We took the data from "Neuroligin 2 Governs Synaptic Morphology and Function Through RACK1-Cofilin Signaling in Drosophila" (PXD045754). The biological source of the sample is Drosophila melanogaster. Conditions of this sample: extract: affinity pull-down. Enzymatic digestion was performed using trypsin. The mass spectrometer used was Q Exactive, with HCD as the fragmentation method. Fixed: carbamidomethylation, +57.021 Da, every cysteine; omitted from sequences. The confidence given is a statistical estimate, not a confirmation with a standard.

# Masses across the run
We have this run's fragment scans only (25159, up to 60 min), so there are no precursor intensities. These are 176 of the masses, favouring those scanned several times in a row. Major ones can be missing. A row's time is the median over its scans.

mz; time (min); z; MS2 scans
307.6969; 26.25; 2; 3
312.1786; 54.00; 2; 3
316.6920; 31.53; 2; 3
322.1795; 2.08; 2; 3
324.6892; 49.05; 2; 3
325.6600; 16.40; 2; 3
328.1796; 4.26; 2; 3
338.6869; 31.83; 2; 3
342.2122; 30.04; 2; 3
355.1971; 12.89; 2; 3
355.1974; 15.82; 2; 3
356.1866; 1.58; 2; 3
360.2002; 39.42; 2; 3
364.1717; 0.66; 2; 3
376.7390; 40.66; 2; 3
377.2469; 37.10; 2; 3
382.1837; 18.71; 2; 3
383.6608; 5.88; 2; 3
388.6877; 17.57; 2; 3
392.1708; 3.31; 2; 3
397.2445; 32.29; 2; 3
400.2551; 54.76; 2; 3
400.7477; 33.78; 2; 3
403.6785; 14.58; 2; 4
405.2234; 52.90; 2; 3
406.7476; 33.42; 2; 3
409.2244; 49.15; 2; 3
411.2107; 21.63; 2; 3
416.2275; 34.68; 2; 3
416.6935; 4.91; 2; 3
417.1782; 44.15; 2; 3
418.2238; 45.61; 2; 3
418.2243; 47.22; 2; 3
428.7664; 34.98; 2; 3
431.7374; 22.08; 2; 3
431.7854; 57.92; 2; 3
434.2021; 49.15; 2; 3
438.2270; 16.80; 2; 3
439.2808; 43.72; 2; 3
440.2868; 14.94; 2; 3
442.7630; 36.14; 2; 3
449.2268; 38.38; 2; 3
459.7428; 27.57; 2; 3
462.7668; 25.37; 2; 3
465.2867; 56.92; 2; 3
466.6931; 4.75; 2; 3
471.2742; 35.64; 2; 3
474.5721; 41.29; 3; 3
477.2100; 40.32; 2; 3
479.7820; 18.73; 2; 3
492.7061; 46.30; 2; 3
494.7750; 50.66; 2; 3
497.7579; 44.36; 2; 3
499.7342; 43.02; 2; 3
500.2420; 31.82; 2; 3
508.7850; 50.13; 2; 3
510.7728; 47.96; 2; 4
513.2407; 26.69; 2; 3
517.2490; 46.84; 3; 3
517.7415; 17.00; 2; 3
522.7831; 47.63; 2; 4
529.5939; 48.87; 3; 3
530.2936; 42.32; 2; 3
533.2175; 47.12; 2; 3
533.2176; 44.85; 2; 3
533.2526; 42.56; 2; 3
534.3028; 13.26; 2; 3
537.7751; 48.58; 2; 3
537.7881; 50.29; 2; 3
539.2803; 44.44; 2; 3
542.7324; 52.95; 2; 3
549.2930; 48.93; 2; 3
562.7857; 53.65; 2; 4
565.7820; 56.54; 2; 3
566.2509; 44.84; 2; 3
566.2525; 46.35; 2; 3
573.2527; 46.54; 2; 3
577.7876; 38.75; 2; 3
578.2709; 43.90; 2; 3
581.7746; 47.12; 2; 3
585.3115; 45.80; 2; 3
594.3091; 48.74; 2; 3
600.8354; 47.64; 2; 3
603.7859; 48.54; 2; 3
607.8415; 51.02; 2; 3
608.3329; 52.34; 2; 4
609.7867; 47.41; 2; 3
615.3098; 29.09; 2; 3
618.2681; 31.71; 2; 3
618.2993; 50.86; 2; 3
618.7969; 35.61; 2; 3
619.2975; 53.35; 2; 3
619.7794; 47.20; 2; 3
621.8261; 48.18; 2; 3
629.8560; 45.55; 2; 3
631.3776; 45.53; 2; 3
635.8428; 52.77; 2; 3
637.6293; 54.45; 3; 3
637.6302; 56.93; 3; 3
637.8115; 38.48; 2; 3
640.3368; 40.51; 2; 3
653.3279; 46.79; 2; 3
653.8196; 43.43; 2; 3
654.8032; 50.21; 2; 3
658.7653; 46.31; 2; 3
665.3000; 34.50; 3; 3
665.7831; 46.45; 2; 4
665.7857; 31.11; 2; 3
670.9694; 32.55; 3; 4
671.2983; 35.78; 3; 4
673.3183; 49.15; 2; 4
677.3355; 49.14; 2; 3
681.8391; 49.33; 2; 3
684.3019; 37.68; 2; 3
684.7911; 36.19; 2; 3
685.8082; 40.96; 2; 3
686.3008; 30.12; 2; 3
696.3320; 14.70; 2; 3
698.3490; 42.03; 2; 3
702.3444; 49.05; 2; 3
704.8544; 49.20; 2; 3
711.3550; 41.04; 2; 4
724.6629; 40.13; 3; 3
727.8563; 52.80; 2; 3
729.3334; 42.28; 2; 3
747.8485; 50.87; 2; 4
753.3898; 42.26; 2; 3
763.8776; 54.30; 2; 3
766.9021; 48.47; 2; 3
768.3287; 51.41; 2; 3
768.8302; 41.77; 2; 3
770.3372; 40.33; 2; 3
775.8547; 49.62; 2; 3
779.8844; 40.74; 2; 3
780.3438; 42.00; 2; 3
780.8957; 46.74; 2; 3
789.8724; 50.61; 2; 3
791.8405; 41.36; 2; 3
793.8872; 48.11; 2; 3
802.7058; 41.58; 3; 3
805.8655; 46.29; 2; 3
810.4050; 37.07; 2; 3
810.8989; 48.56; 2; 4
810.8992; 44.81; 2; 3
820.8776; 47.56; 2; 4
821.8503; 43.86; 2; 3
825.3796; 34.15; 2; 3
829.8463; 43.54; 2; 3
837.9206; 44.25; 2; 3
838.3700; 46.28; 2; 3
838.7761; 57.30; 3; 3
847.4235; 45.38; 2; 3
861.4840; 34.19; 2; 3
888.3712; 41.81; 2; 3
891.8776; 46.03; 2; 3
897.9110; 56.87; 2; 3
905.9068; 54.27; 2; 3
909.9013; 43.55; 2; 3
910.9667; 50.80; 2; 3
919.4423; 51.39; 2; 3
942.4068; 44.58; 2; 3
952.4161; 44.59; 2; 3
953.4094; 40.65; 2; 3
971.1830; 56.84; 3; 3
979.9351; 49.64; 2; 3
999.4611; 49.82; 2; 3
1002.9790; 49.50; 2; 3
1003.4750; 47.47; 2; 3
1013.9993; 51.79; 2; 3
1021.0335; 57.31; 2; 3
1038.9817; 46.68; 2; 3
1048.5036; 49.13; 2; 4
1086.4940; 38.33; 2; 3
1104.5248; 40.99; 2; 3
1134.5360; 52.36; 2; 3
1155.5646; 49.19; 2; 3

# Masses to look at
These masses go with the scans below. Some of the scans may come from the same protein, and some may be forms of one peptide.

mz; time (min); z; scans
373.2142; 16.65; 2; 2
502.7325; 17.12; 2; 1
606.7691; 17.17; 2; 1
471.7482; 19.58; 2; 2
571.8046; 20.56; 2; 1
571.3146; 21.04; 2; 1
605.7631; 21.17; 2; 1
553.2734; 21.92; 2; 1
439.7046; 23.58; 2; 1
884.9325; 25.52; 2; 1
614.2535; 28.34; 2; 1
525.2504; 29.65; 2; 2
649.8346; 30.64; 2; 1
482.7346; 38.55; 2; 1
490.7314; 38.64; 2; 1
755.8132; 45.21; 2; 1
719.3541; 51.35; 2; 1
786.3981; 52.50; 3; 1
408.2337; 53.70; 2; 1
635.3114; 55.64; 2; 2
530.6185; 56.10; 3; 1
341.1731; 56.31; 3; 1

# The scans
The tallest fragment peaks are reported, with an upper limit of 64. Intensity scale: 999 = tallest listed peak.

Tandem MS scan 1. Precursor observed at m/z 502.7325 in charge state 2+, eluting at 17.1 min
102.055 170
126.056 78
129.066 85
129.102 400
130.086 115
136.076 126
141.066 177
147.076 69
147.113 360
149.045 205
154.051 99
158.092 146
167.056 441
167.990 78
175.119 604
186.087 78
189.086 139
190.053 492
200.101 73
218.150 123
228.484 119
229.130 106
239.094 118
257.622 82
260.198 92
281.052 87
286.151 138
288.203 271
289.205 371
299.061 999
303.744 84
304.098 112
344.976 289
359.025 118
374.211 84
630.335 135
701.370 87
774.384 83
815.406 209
Ranking:
#1 [Acetyl]-M[Oxidation]NAQQAQR (99%)
Source protein: V-type proton ATPase subunit B (Vha55, P31409)
Peak labels:
- 158.09: y1-NH3
- 175.12: y1
- 190.05: b1
- 286.15: y2-NH3
- 304.10: b2
- 374.21: y3
- 630.34: y5
- 701.37: y6
- 815.41: y7

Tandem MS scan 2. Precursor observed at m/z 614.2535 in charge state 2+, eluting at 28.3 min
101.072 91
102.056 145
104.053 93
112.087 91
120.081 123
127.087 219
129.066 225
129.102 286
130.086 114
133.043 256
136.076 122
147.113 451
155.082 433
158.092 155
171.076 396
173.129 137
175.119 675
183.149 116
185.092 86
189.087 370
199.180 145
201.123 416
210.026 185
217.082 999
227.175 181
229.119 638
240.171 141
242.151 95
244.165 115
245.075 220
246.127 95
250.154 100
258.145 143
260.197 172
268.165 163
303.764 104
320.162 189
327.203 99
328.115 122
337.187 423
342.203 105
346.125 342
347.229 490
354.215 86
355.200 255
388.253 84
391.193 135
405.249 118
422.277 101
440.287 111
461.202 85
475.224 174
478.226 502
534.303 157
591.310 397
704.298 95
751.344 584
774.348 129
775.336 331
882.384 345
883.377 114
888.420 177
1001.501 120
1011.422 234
Ranking:
#1 TDEMCLSSER (99%)
Source protein: Hemolectin, isoform A (Hml, Q9VU94)
Peak labels:
- 102.06: E immonium
- 104.05: M immonium
- 112.09: R-NH3 immonium
- 133.04: C(cam) immonium
- 158.09: y1-NH3
- 175.12: y1
- 189.09: a2
- 217.08: b2
- 328.12: b3-H2O
- 346.13: b3
- 391.19: y3
- 461.20: y4-NH3
- 478.23: y4
- 591.31: y5
- 751.34: y6
- 882.38: y7
- 1011.42: y8

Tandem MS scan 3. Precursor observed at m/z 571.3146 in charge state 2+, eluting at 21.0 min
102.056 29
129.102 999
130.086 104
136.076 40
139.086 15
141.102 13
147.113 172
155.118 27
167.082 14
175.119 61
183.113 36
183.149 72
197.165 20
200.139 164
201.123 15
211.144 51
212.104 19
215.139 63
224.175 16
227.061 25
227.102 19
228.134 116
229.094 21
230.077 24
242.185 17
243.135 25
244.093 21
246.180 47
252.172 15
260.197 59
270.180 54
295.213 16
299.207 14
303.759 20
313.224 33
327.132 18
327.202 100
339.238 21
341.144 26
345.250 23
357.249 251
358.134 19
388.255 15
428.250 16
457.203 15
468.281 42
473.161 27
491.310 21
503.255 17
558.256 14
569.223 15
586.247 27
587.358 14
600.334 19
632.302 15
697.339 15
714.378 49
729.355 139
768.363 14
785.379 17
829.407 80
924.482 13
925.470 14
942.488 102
Ranking:
#1 AKLDNNEPLK (99%)
Source protein: Isocitrate dehydrogenase [NADP] (Idh, B7Z0E0)
Peak labels:
- 102.06: E immonium
- 129.10: y1-H2O
- 130.09: y1-NH3
- 147.11: y1
- 183.11: b2-NH3
- 200.14: b2
- 242.19: y2-H2O
- 260.20: y2
- 295.21: b3-H2O
- 313.22: b3
- 339.24: y3-H2O
- 341.14: internal-NEP
- 357.25: y3
- 358.13: internal-NNE
- 428.25: b4
- 457.20: internal-LDNN
- 468.28: y4-H2O
- 473.16: internal-DNNE
- 600.33: y5
- 714.38: y6
- 785.38: b7
- 829.41: y7
- 924.48: y8-H2O
- 925.47: y8-NH3
- 942.49: y8

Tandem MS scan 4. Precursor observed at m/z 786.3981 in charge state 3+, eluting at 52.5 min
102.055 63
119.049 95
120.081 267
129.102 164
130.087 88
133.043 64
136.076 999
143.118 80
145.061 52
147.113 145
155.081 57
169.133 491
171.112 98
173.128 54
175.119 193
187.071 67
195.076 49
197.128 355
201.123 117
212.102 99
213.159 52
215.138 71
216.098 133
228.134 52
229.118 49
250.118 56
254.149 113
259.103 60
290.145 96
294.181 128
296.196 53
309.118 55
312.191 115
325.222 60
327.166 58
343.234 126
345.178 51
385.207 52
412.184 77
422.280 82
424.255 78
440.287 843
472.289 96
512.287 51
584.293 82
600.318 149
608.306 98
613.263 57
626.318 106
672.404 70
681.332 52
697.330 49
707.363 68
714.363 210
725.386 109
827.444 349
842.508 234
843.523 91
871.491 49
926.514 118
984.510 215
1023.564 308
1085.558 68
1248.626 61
Ranking:
#1 SN[Deamidated]GLGPVVSGSTNYPVINCPPVK (70%)
Source protein: Bifunctional phosphoribosylaminoimidazole carboxylase/phosphoribosylaminoimidazole succinocarboxamide synthetase (Paics, Q9I7S8), if the peptide is right
Peak labels:
- 129.10: y1-H2O
- 130.09: y1-NH3
- 133.04: C(cam) immonium
- 136.08: Y immonium
- 143.12: internal-GL-CO
- 145.06: internal-SG
- 147.11: y1
- 155.08: internal-GP
- 169.13: internal-PV-CO
- 171.11: internal-GL
- 197.13: internal-PV
- 213.16: internal-VI
- 216.10: internal-TN
- 228.13: internal-IN
- 254.15: internal-GPV
- 294.18: internal-PPV
- 296.20: internal-PVV
- 325.22: y3-H2O
- 343.23: y3
- 412.18: b5-H2O
- 422.28: y4-H2O
- 424.26: internal-PVIN
- 440.29: y4
- 512.29: y9 2+
- 600.32: y5
- 608.31: b7-H2O
- 626.32: b7
- 697.33: y6-NH3
- 714.36: y6
- 725.39: b8
- 827.44: y7
- 926.51: y8
- 1023.56: y9

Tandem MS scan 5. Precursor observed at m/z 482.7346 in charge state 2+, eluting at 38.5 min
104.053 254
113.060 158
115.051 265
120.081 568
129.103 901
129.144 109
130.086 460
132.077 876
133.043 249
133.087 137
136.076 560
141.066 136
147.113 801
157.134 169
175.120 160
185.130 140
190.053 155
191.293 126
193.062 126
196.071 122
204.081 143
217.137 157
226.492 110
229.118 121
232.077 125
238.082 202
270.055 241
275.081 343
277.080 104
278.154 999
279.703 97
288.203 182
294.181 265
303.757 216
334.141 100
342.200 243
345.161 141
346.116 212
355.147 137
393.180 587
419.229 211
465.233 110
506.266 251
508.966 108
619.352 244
Ranking:
#1 NCALIDMK (99%)
Source protein: Bifunctional phosphoribosylaminoimidazole carboxylase/phosphoribosylaminoimidazole succinocarboxamide synthetase (Paics, Q9I7S8)
Peak labels:
- 104.05: M immonium
- 129.10: y1-H2O
- 130.09: y1-NH3
- 133.04: C(cam) immonium
- 147.11: y1
- 275.08: b2
- 278.15: y2
- 342.20: internal-LID
- 345.16: internal-CAL
- 346.12: b3
- 393.18: y3
- 506.27: y4
- 619.35: y5

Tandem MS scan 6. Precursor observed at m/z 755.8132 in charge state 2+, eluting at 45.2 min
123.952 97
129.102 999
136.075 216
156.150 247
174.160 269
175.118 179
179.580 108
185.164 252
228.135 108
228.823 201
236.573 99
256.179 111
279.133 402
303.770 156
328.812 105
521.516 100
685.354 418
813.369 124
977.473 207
Ranking: no peptide assigned

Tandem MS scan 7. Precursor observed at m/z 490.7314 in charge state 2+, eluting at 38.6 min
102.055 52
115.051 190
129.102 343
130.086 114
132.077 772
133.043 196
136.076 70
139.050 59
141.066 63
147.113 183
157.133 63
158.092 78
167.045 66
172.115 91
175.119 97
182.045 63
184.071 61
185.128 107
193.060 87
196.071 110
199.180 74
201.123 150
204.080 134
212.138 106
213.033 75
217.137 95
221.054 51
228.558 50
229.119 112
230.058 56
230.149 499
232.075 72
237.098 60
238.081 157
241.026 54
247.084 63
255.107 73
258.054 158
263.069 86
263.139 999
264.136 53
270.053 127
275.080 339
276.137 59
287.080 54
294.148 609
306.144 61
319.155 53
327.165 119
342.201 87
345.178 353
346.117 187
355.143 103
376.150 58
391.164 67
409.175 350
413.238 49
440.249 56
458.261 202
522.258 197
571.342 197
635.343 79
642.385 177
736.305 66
Compared with scan 5, the neutral mass is about 15.99 Da heavier. Shared peaks include that scan's b2, b3 and y1. Moved by the same mass: that scan's y2 to 294.15, y3 to 409.18, y4 to 522.26, y5 to 635.34.
Ranking:
#1 NCALIDM[Oxidation]K (99%)
Source protein: Bifunctional phosphoribosylaminoimidazole carboxylase/phosphoribosylaminoimidazole succinocarboxamide synthetase (Paics, Q9I7S8)
Peak labels:
- 129.10: y1-H2O
- 130.09: y1-NH3
- 133.04: C(cam) immonium
- 147.11: y1
- 230.15: y2-CH4SO
- 247.08: a2
- 258.05: b2-NH3
- 275.08: b2
- 276.14: y2-H2O
- 294.15: y2
- 342.20: internal-LID
- 345.18: y6-NH3 2+
- 346.12: b3
- 376.15: internal-IDM[Oxidation]
- 391.16: y3-H2O
- 409.18: y3
- 413.24: internal-ALID
- 458.26: y4-CH4SO
- 522.26: y4
- 571.34: y5-CH4SO
- 635.34: y5
- 642.39: y6-CH4SO

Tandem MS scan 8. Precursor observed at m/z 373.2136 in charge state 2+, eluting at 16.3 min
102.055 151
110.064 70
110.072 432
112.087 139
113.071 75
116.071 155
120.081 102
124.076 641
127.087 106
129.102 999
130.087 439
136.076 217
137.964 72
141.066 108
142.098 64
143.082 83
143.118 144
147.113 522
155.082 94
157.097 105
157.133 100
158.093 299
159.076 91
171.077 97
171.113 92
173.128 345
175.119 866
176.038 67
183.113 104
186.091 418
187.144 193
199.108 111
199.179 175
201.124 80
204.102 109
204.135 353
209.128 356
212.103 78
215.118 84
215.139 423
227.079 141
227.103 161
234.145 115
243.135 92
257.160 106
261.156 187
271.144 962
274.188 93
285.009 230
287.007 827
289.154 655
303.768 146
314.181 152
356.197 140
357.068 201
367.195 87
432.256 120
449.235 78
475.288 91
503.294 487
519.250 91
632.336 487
Ranking:
#1 IEATGVR (95%)
Source protein: Extracellular superoxide dismutase [Cu-Zn] (CCS-RA, C6TP82)
Peak labels:
- 102.06: E immonium
- 112.09: R-NH3 immonium
- 158.09: y1-NH3
- 175.12: y1
- 215.14: a2
- 243.14: b2
- 257.16: y2-NH3
- 274.19: y2
- 314.18: y3-NH3
- 432.26: y4
- 503.29: y5
- 632.34: y6

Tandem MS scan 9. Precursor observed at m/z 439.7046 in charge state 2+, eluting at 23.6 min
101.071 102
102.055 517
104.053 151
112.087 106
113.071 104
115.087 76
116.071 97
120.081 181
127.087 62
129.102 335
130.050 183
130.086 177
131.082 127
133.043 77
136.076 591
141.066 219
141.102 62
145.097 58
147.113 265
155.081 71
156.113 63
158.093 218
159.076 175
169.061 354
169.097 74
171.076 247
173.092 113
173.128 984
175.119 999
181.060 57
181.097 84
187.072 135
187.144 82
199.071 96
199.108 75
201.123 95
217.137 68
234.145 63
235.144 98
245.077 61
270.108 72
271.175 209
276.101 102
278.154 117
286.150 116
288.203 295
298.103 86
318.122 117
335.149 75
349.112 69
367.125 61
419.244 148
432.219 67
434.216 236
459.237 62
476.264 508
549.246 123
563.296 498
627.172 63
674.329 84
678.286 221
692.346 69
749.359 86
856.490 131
Ranking:
#1 EGESGMLR (99%)
Source protein: MIP04818p (CG14786-RA, C3KGM3)
Peak labels:
- 102.06: a1
- 104.05: M immonium
- 112.09: R-NH3 immonium
- 158.09: y1-NH3
- 159.08: a2
- 169.06: b2-H2O
- 175.12: y1
- 187.07: b2
- 271.18: y2-NH3
- 276.10: internal-SGM
- 288.20: y2
- 298.10: b3-H2O
- 419.24: y3
- 459.24: y4-NH3
- 476.26: y4
- 563.30: y5
- 674.33: y6-H2O
- 692.35: y6
- 749.36: y7

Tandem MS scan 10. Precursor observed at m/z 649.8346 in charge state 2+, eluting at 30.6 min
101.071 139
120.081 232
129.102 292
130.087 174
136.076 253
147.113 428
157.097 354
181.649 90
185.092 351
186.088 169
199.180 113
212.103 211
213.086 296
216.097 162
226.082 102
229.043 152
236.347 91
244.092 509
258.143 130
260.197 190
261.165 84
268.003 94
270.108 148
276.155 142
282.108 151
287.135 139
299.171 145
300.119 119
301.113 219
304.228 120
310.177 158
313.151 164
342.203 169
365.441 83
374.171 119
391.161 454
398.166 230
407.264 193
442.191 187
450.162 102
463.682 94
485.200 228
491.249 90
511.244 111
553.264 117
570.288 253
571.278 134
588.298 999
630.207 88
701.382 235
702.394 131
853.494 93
Ranking:
#1 SPDGQIIPNTEK (99%)
Source protein: Hemolectin, isoform A (Hml, Q9VU94)
Peak labels:
- 101.07: Q immonium
- 129.10: y1-H2O
- 130.09: y1-NH3
- 147.11: y1
- 157.10: a2
- 185.09: b2
- 258.14: y2-H2O
- 270.11: internal-PDG
- 276.16: y2
- 282.11: b3-H2O
- 299.17: internal-GQI
- 300.12: b3
- 301.11: internal-DGQ
- 313.15: internal-PNT
- 398.17: internal-PDGQ
- 442.19: internal-PNTE
- 485.20: b5
- 491.25: y4
- 570.29: y5-H2O
- 571.28: y5-NH3
- 588.30: y5
- 701.38: y6

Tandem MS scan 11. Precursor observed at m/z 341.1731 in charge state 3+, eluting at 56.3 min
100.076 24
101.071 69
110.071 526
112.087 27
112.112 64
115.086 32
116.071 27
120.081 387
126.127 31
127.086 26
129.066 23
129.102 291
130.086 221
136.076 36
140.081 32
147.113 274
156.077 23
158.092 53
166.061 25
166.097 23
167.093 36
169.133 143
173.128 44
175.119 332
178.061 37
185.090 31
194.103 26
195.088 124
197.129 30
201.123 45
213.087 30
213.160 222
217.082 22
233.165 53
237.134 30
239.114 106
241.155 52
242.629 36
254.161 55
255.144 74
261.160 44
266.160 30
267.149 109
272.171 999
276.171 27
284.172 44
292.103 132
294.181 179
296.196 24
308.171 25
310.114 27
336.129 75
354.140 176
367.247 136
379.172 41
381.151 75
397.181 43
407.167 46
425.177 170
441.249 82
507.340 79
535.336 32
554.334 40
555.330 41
Ranking:
#1 HTDAIPDPR (99%)
Source protein: Calcium-transporting ATPase sarcoplasmic/endoplasmic reticulum type (SERCA, P22700)
Peak labels:
- 110.07: H immonium
- 112.09: R-NH3 immonium
- 158.09: y1-NH3
- 175.12: y1
- 185.09: internal-PD-CO
- 194.10: y3 2+
- 213.09: internal-PD
- 217.08: internal-TD
- 239.11: b2
- 242.63: y4 2+
- 254.16: y2-H2O
- 255.14: y2-NH3
- 272.17: y2
- 336.13: b3-H2O
- 354.14: b3
- 397.18: a4
- 407.17: b4-H2O
- 425.18: b4

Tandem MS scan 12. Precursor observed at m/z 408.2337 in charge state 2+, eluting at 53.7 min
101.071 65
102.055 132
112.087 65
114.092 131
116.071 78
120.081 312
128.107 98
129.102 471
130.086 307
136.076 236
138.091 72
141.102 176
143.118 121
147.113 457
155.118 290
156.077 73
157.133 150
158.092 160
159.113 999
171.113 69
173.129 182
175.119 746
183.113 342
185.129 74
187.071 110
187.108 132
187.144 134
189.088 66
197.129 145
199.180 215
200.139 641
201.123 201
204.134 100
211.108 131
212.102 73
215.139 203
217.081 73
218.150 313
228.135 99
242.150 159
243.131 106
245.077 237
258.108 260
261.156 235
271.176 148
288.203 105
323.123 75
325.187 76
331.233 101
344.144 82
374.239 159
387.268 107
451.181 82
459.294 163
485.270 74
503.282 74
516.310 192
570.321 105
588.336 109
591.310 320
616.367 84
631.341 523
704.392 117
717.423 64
Ranking:
#1 NLEGALAK (85%)
Source protein: Isocitrate dehydrogenase [NADP] (Idh, B7Z0E0)
Peak labels:
- 102.06: E immonium
- 129.10: y1-H2O
- 130.09: y1-NH3
- 147.11: y1
- 200.14: a2
- 201.12: y2-NH3
- 211.11: b2-NH3
- 218.15: y2
- 228.14: b2
- 242.15: internal-GAL
- 258.11: internal-EGA
- 331.23: y3
- 459.29: y5
- 570.32: y6-H2O
- 588.34: y6
Probably mixed in: VTLELGGK, 2+, precursor 408.74. Ions: y2 204.13, y3 261.16, y4 374.24, y5 503.28, y6 616.37

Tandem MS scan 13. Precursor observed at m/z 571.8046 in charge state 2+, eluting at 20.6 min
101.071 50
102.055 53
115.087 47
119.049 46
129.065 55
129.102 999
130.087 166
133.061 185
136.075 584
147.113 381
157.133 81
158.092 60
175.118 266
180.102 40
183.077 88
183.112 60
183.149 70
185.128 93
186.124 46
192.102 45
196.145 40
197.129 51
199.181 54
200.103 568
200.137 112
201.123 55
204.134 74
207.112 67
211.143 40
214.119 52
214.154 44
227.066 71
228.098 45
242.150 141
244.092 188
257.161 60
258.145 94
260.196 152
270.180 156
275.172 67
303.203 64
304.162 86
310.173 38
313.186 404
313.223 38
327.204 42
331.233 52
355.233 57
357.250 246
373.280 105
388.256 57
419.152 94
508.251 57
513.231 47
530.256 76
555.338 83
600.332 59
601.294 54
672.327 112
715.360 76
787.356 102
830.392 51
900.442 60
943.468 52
Compared with scan 3, this peptide measures about 0.98 Da heavier. The peaks in common include that scan's b2, b3, y1, y2, y3 and y5. Shifted by that mass: scan 3's y6 to 715.36, y7 to 830.39, y8 to 943.47.
Ranking:
#1 AKLDN[Deamidated]NEPLK (90%)
#2 AKLDNN[Deamidated]EPLK (10%)
Source protein: Isocitrate dehydrogenase [NADP] (Idh, B7Z0E0)
Peak labels for the leading candidate:
- 102.06: E immonium
- 129.10: y1-H2O
- 130.09: y1-NH3
- 147.11: y1
- 183.11: b2-NH3
- 200.14: b2
- 260.20: y2
- 313.22: b3
- 357.25: y3
- 600.33: y5
- 715.36: y6
- 830.39: y7
- 943.47: y8

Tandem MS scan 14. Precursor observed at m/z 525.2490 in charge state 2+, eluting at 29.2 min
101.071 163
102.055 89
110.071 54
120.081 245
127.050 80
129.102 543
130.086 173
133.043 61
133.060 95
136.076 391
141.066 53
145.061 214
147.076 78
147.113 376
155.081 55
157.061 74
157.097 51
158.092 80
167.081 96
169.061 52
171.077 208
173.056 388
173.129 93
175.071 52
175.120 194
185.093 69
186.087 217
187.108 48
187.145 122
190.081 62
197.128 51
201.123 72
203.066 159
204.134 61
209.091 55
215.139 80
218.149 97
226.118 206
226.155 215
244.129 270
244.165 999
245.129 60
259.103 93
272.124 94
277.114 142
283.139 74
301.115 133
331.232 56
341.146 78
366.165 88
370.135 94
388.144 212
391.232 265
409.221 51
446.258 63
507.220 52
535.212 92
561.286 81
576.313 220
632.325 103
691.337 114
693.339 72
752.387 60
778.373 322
Ranking:
#1 DGVSDGQFPK (99%)
Source protein: Protein argonaute-2 (AGO2, Q9VUQ5)
Peak labels:
- 101.07: Q immonium
- 120.08: F immonium
- 129.10: y1-H2O
- 130.09: y1-NH3
- 145.06: a2
- 147.11: y1
- 157.10: internal-GV
- 158.09: internal-GQ-CO
- 173.06: b2
- 175.07: internal-SD-CO
- 186.09: internal-GQ
- 187.11: internal-VS
- 203.07: internal-SD
- 226.16: y2-H2O
- 244.13: a3
- 244.17: y2
- 245.13: internal-FP
- 272.12: b3
- 301.12: internal-DGQ
- 341.15: b4-H2O
- 388.14: internal-SDGQ
- 391.23: y3
- 576.31: y5
- 691.34: y6
- 778.37: y7

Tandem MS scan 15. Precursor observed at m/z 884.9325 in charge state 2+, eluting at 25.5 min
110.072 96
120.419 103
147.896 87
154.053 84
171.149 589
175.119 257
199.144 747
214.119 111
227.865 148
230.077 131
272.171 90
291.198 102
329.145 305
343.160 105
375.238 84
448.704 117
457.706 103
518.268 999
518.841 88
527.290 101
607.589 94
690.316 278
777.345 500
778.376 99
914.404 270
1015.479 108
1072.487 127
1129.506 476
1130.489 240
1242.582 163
Ranking:
#1 VVVNDLGGTHSGDGASQR (99%)
Source protein: Peroxisomal multifunctional enzyme type 2 (Mfe2, Q9VXJ0)
Peak labels:
- 110.07: H immonium
- 171.15: a2
- 175.12: y1
- 199.14: b2
- 214.12: internal-VN
- 230.08: internal-ND
- 329.15: internal-VND
- 343.16: internal-NDL
- 448.70: y9-H2O 2+
- 457.71: y9 2+
- 518.27: y5
- 527.29: b5
- 690.32: y7
- 777.35: y8
- 914.40: y9
- 1072.49: y11
- 1129.51: y12
- 1242.58: y13

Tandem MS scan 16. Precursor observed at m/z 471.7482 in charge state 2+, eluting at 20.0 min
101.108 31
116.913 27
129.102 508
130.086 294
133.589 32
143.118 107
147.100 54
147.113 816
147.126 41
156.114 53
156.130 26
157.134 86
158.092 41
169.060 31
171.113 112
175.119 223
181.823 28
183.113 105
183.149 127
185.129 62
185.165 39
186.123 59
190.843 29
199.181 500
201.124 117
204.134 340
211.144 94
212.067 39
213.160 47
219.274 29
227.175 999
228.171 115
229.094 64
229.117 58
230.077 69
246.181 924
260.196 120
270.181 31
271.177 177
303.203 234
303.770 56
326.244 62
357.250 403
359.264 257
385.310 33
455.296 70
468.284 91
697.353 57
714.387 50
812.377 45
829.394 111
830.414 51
Compared with scan 3, this peptide measures about 199.13 Da lighter. Shared peaks include scan 3's y1, y2, y3, y6 and y7. Moved by the same mass: scan 3's b4 to 229.12 (b2 here).
Ranking:
#1 LDNNEPLK (98%)
Source protein: Isocitrate dehydrogenase [NADP] (Idh, B7Z0E0)
Peak labels:
- 101.11: K immonium
- 129.10: y1-H2O
- 130.09: y1-NH3
- 147.11: y1
- 201.12: a2
- 229.12: b2
- 260.20: y2
- 357.25: y3
- 468.28: y4-H2O
- 697.35: y6-NH3
- 714.39: y6
- 812.38: y7-NH3
- 829.39: y7

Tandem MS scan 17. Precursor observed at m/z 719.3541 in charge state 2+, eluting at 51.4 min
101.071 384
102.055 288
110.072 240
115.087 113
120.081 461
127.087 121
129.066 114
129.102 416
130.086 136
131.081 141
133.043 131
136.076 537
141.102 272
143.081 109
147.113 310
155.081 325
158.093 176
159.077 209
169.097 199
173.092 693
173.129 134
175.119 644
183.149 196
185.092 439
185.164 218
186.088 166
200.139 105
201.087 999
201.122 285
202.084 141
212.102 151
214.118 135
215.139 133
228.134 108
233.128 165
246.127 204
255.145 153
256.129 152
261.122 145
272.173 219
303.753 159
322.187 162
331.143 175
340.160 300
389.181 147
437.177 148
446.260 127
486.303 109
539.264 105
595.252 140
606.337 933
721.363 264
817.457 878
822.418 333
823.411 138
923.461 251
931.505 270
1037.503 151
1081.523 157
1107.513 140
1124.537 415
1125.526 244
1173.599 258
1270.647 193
Ranking:
#1 AEISNTTN[Deamidated]GQVFR (99%)
Source protein: Bifunctional phosphoribosylaminoimidazole carboxylase/phosphoribosylaminoimidazole succinocarboxamide synthetase (Paics, Q9I7S8)
Peak labels:
- 101.07: Q immonium
- 102.06: E immonium
- 120.08: F immonium
- 158.09: y1-NH3
- 173.09: a2
- 175.12: y1
- 201.09: b2
- 322.19: y2
- 606.34: y5
- 721.36: y6
- 822.42: y7
- 923.46: y8
- 1037.50: y9
- 1107.51: y10-NH3
- 1124.54: y10

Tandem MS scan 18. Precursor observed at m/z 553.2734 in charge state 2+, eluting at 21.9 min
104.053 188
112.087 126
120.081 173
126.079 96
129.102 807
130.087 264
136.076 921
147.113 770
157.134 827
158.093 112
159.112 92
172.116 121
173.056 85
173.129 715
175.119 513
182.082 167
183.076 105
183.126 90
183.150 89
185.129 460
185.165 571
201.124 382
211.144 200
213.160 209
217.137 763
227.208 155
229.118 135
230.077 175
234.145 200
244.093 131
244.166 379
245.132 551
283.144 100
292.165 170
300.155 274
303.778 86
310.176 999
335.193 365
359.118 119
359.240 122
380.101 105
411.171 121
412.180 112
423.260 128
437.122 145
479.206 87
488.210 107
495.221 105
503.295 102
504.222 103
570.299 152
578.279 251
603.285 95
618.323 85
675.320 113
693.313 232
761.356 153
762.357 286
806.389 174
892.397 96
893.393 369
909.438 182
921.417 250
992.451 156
Ranking:
#1 LADIDNETSK (99%)
Source protein: Ubiquitin carboxyl-terminal hydrolase 47 (Usp47, Q24574)
Peak labels:
- 129.10: y1-H2O
- 130.09: y1-NH3
- 147.11: y1
- 157.13: a2
- 185.13: b2
- 234.15: y2
- 300.16: b3
- 335.19: y3
- 359.12: internal-DNE
- 578.28: y5
- 806.39: y7
- 921.42: y8
- 992.45: y9

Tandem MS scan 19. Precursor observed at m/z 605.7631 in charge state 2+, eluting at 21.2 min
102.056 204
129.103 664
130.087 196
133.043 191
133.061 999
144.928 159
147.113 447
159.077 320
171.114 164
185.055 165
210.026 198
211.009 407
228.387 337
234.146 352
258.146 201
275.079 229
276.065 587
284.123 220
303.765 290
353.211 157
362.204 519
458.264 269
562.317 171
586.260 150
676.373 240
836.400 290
Ranking:
#1 DCVCNSLGASK (99%)
Source protein: Hemolectin, isoform A (Hml, Q9VU94)
Peak labels:
- 129.10: y1-H2O
- 130.09: y1-NH3
- 133.04: C(cam) immonium
- 147.11: y1
- 234.15: y2
- 258.15: internal-SLG
- 276.07: b2
- 362.20: y4
- 458.26: y5-NH3
- 562.32: y6
- 676.37: y7
- 836.40: y8

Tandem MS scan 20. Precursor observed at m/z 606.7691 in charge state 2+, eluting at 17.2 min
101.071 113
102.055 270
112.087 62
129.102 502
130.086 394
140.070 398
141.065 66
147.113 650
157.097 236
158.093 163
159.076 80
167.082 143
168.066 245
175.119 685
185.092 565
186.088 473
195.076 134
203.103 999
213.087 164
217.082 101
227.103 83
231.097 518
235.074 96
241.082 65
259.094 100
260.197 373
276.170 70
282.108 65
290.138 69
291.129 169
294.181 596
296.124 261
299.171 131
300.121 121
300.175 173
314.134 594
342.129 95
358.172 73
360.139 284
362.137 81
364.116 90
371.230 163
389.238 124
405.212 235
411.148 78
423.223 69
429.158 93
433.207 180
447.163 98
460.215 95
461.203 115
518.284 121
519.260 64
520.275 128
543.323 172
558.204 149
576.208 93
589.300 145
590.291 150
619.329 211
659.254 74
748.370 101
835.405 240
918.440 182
Ranking:
#1 TEM[Oxidation]SETEEIK (99%)
Source protein: Calcium-transporting ATPase sarcoplasmic/endoplasmic reticulum type (SERCA, P22700)
Peak labels:
- 102.06: E immonium
- 129.10: y1-H2O
- 130.09: y1-NH3
- 147.11: y1
- 203.10: a2
- 213.09: b2-H2O
- 231.10: b2
- 260.20: y2
- 314.13: b3-CH4SO
- 342.13: internal-ETE-H2O
- 360.14: internal-ETE
- 364.12: internal-EM[Oxidation]S
- 371.23: y3-H2O
- 389.24: y3
- 518.28: y4
- 619.33: y5
- 748.37: y6
- 835.41: y7
- 918.44: y8-CH4SO

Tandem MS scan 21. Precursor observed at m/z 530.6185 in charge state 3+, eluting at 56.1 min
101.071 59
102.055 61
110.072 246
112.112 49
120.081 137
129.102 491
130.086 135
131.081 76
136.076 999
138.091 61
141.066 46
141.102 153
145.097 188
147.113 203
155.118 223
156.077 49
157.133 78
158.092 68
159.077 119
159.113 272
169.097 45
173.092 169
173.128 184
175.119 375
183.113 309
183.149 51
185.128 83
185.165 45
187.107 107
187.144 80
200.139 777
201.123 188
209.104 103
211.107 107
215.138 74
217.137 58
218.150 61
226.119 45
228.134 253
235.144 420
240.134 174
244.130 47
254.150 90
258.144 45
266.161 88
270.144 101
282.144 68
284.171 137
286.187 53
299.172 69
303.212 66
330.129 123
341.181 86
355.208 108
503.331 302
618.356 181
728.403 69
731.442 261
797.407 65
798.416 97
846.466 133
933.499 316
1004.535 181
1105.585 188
Ranking:
#1 NLASVTASDLDTVKR (90%)
Source protein: Bifunctional phosphoribosylaminoimidazole carboxylase/phosphoribosylaminoimidazole succinocarboxamide synthetase (Paics, Q9I7S8)
Peak labels:
- 158.09: y1-NH3
- 175.12: y1
- 200.14: a2
- 211.11: b2-NH3
- 228.13: b2
- 240.13: internal-ASV-H2O
- 258.14: internal-ASV
- 282.14: b3-NH3
- 286.19: y2-NH3
- 299.17: b3
- 303.21: y2
- 503.33: y4
- 618.36: y5
- 731.44: y6
- 846.47: y7
- 933.50: y8
- 1004.54: y9
- 1105.59: y10

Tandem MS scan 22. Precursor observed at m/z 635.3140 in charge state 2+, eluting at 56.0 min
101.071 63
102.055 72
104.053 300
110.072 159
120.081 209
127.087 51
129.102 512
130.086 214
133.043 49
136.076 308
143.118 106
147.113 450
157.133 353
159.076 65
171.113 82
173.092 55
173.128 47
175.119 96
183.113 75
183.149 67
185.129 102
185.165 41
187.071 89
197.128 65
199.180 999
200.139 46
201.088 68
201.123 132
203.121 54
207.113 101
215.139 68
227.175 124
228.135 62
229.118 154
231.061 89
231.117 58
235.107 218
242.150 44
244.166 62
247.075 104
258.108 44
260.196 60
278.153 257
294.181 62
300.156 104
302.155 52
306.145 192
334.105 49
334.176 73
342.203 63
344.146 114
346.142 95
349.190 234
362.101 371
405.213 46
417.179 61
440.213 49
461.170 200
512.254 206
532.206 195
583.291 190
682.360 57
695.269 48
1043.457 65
Ranking:
#1 LIDDMVAYAMK (99%)
Source protein: Isocitrate dehydrogenase [NADP] (Idh, B7Z0E0)
Peak labels:
- 104.05: M immonium
- 129.10: y1-H2O
- 130.09: y1-NH3
- 136.08: Y immonium
- 147.11: y1
- 199.18: a2
- 227.18: b2
- 278.15: y2
- 302.16: internal-MVA
- 306.15: internal-AYA
- 334.18: internal-VAY
- 342.20: b3
- 344.15: internal-IDD
- 346.14: internal-DMV
- 349.19: y3
- 362.10: internal-DDM
- 405.21: internal-VAYA
- 417.18: internal-DMVA
- 461.17: internal-DDMV
- 512.25: y4
- 583.29: y5
- 682.36: y6
- 1043.46: y9

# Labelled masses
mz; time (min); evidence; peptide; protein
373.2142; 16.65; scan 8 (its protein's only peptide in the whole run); IEATGVR; CCS-RA (rests on one peptide)
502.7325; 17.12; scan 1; [Acetyl]-M[Oxidation]NAQQAQR; Vha55
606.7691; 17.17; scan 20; TEM[Oxidation]SETEEIK; SERCA
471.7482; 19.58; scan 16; LDNNEPLK; Idh
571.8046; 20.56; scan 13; AKLDN[Deamidated]NEPLK (site uncertain); Idh
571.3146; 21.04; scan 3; AKLDNNEPLK; Idh
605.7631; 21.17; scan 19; DCVCNSLGASK; Hml
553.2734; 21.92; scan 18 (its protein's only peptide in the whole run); LADIDNETSK; Usp47 (rests on one peptide)
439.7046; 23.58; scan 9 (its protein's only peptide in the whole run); EGESGMLR; MIP04818p (C3KGM3) (rests on one peptide)
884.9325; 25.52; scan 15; VVVNDLGGTHSGDGASQR; Mfe2
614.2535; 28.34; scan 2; TDEMCLSSER; Hml
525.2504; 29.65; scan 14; DGVSDGQFPK; AGO2
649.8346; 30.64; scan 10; SPDGQIIPNTEK; Hml
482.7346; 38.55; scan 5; NCALIDMK; Paics
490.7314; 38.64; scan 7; NCALIDM[Oxidation]K; Paics
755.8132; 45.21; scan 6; unassigned; -
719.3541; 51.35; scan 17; AEISNTTN[Deamidated]GQVFR; Paics
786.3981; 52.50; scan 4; SN[Deamidated]GLGPVVSGSTNYPVINCPPVK (uncertain); Paics, if the peptide is right
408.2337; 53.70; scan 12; NLEGALAK; Idh
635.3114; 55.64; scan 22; LIDDMVAYAMK; Idh
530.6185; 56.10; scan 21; NLASVTASDLDTVKR; Paics
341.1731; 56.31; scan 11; HTDAIPDPR; SERCA

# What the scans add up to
- Scans 2, 10 and 19: 3 peptides of Hemolectin, isoform A (Hml, Q9VU94). These scans cover residues 2854-2865, 3032-3042 and 3357-3366 of its 3843 residues.
- Scans 3, 12, 13, 16 and 22: 4 peptides of Isocitrate dehydrogenase [NADP] (Idh, B7Z0E0). These scans cover residues 311-321, 405-414 and 466-473 of its 479 residues.
- Scans 5, 7, 17 and 21: 3 peptides of Bifunctional phosphoribosylaminoimidazole carboxylase/phosphoribosylaminoimidazole succinocarboxamide synthetase (Paics, Q9I7S8). These scans cover residues 59-71, 189-196 and 237-251 of its 429 residues. Scan 4 may belong here too.
- Scans 11 and 20: 2 peptides of Calcium-transporting ATPase sarcoplasmic/endoplasmic reticulum type (SERCA, P22700). These scans cover residues 190-198 and 237-246 of its 1020 residues.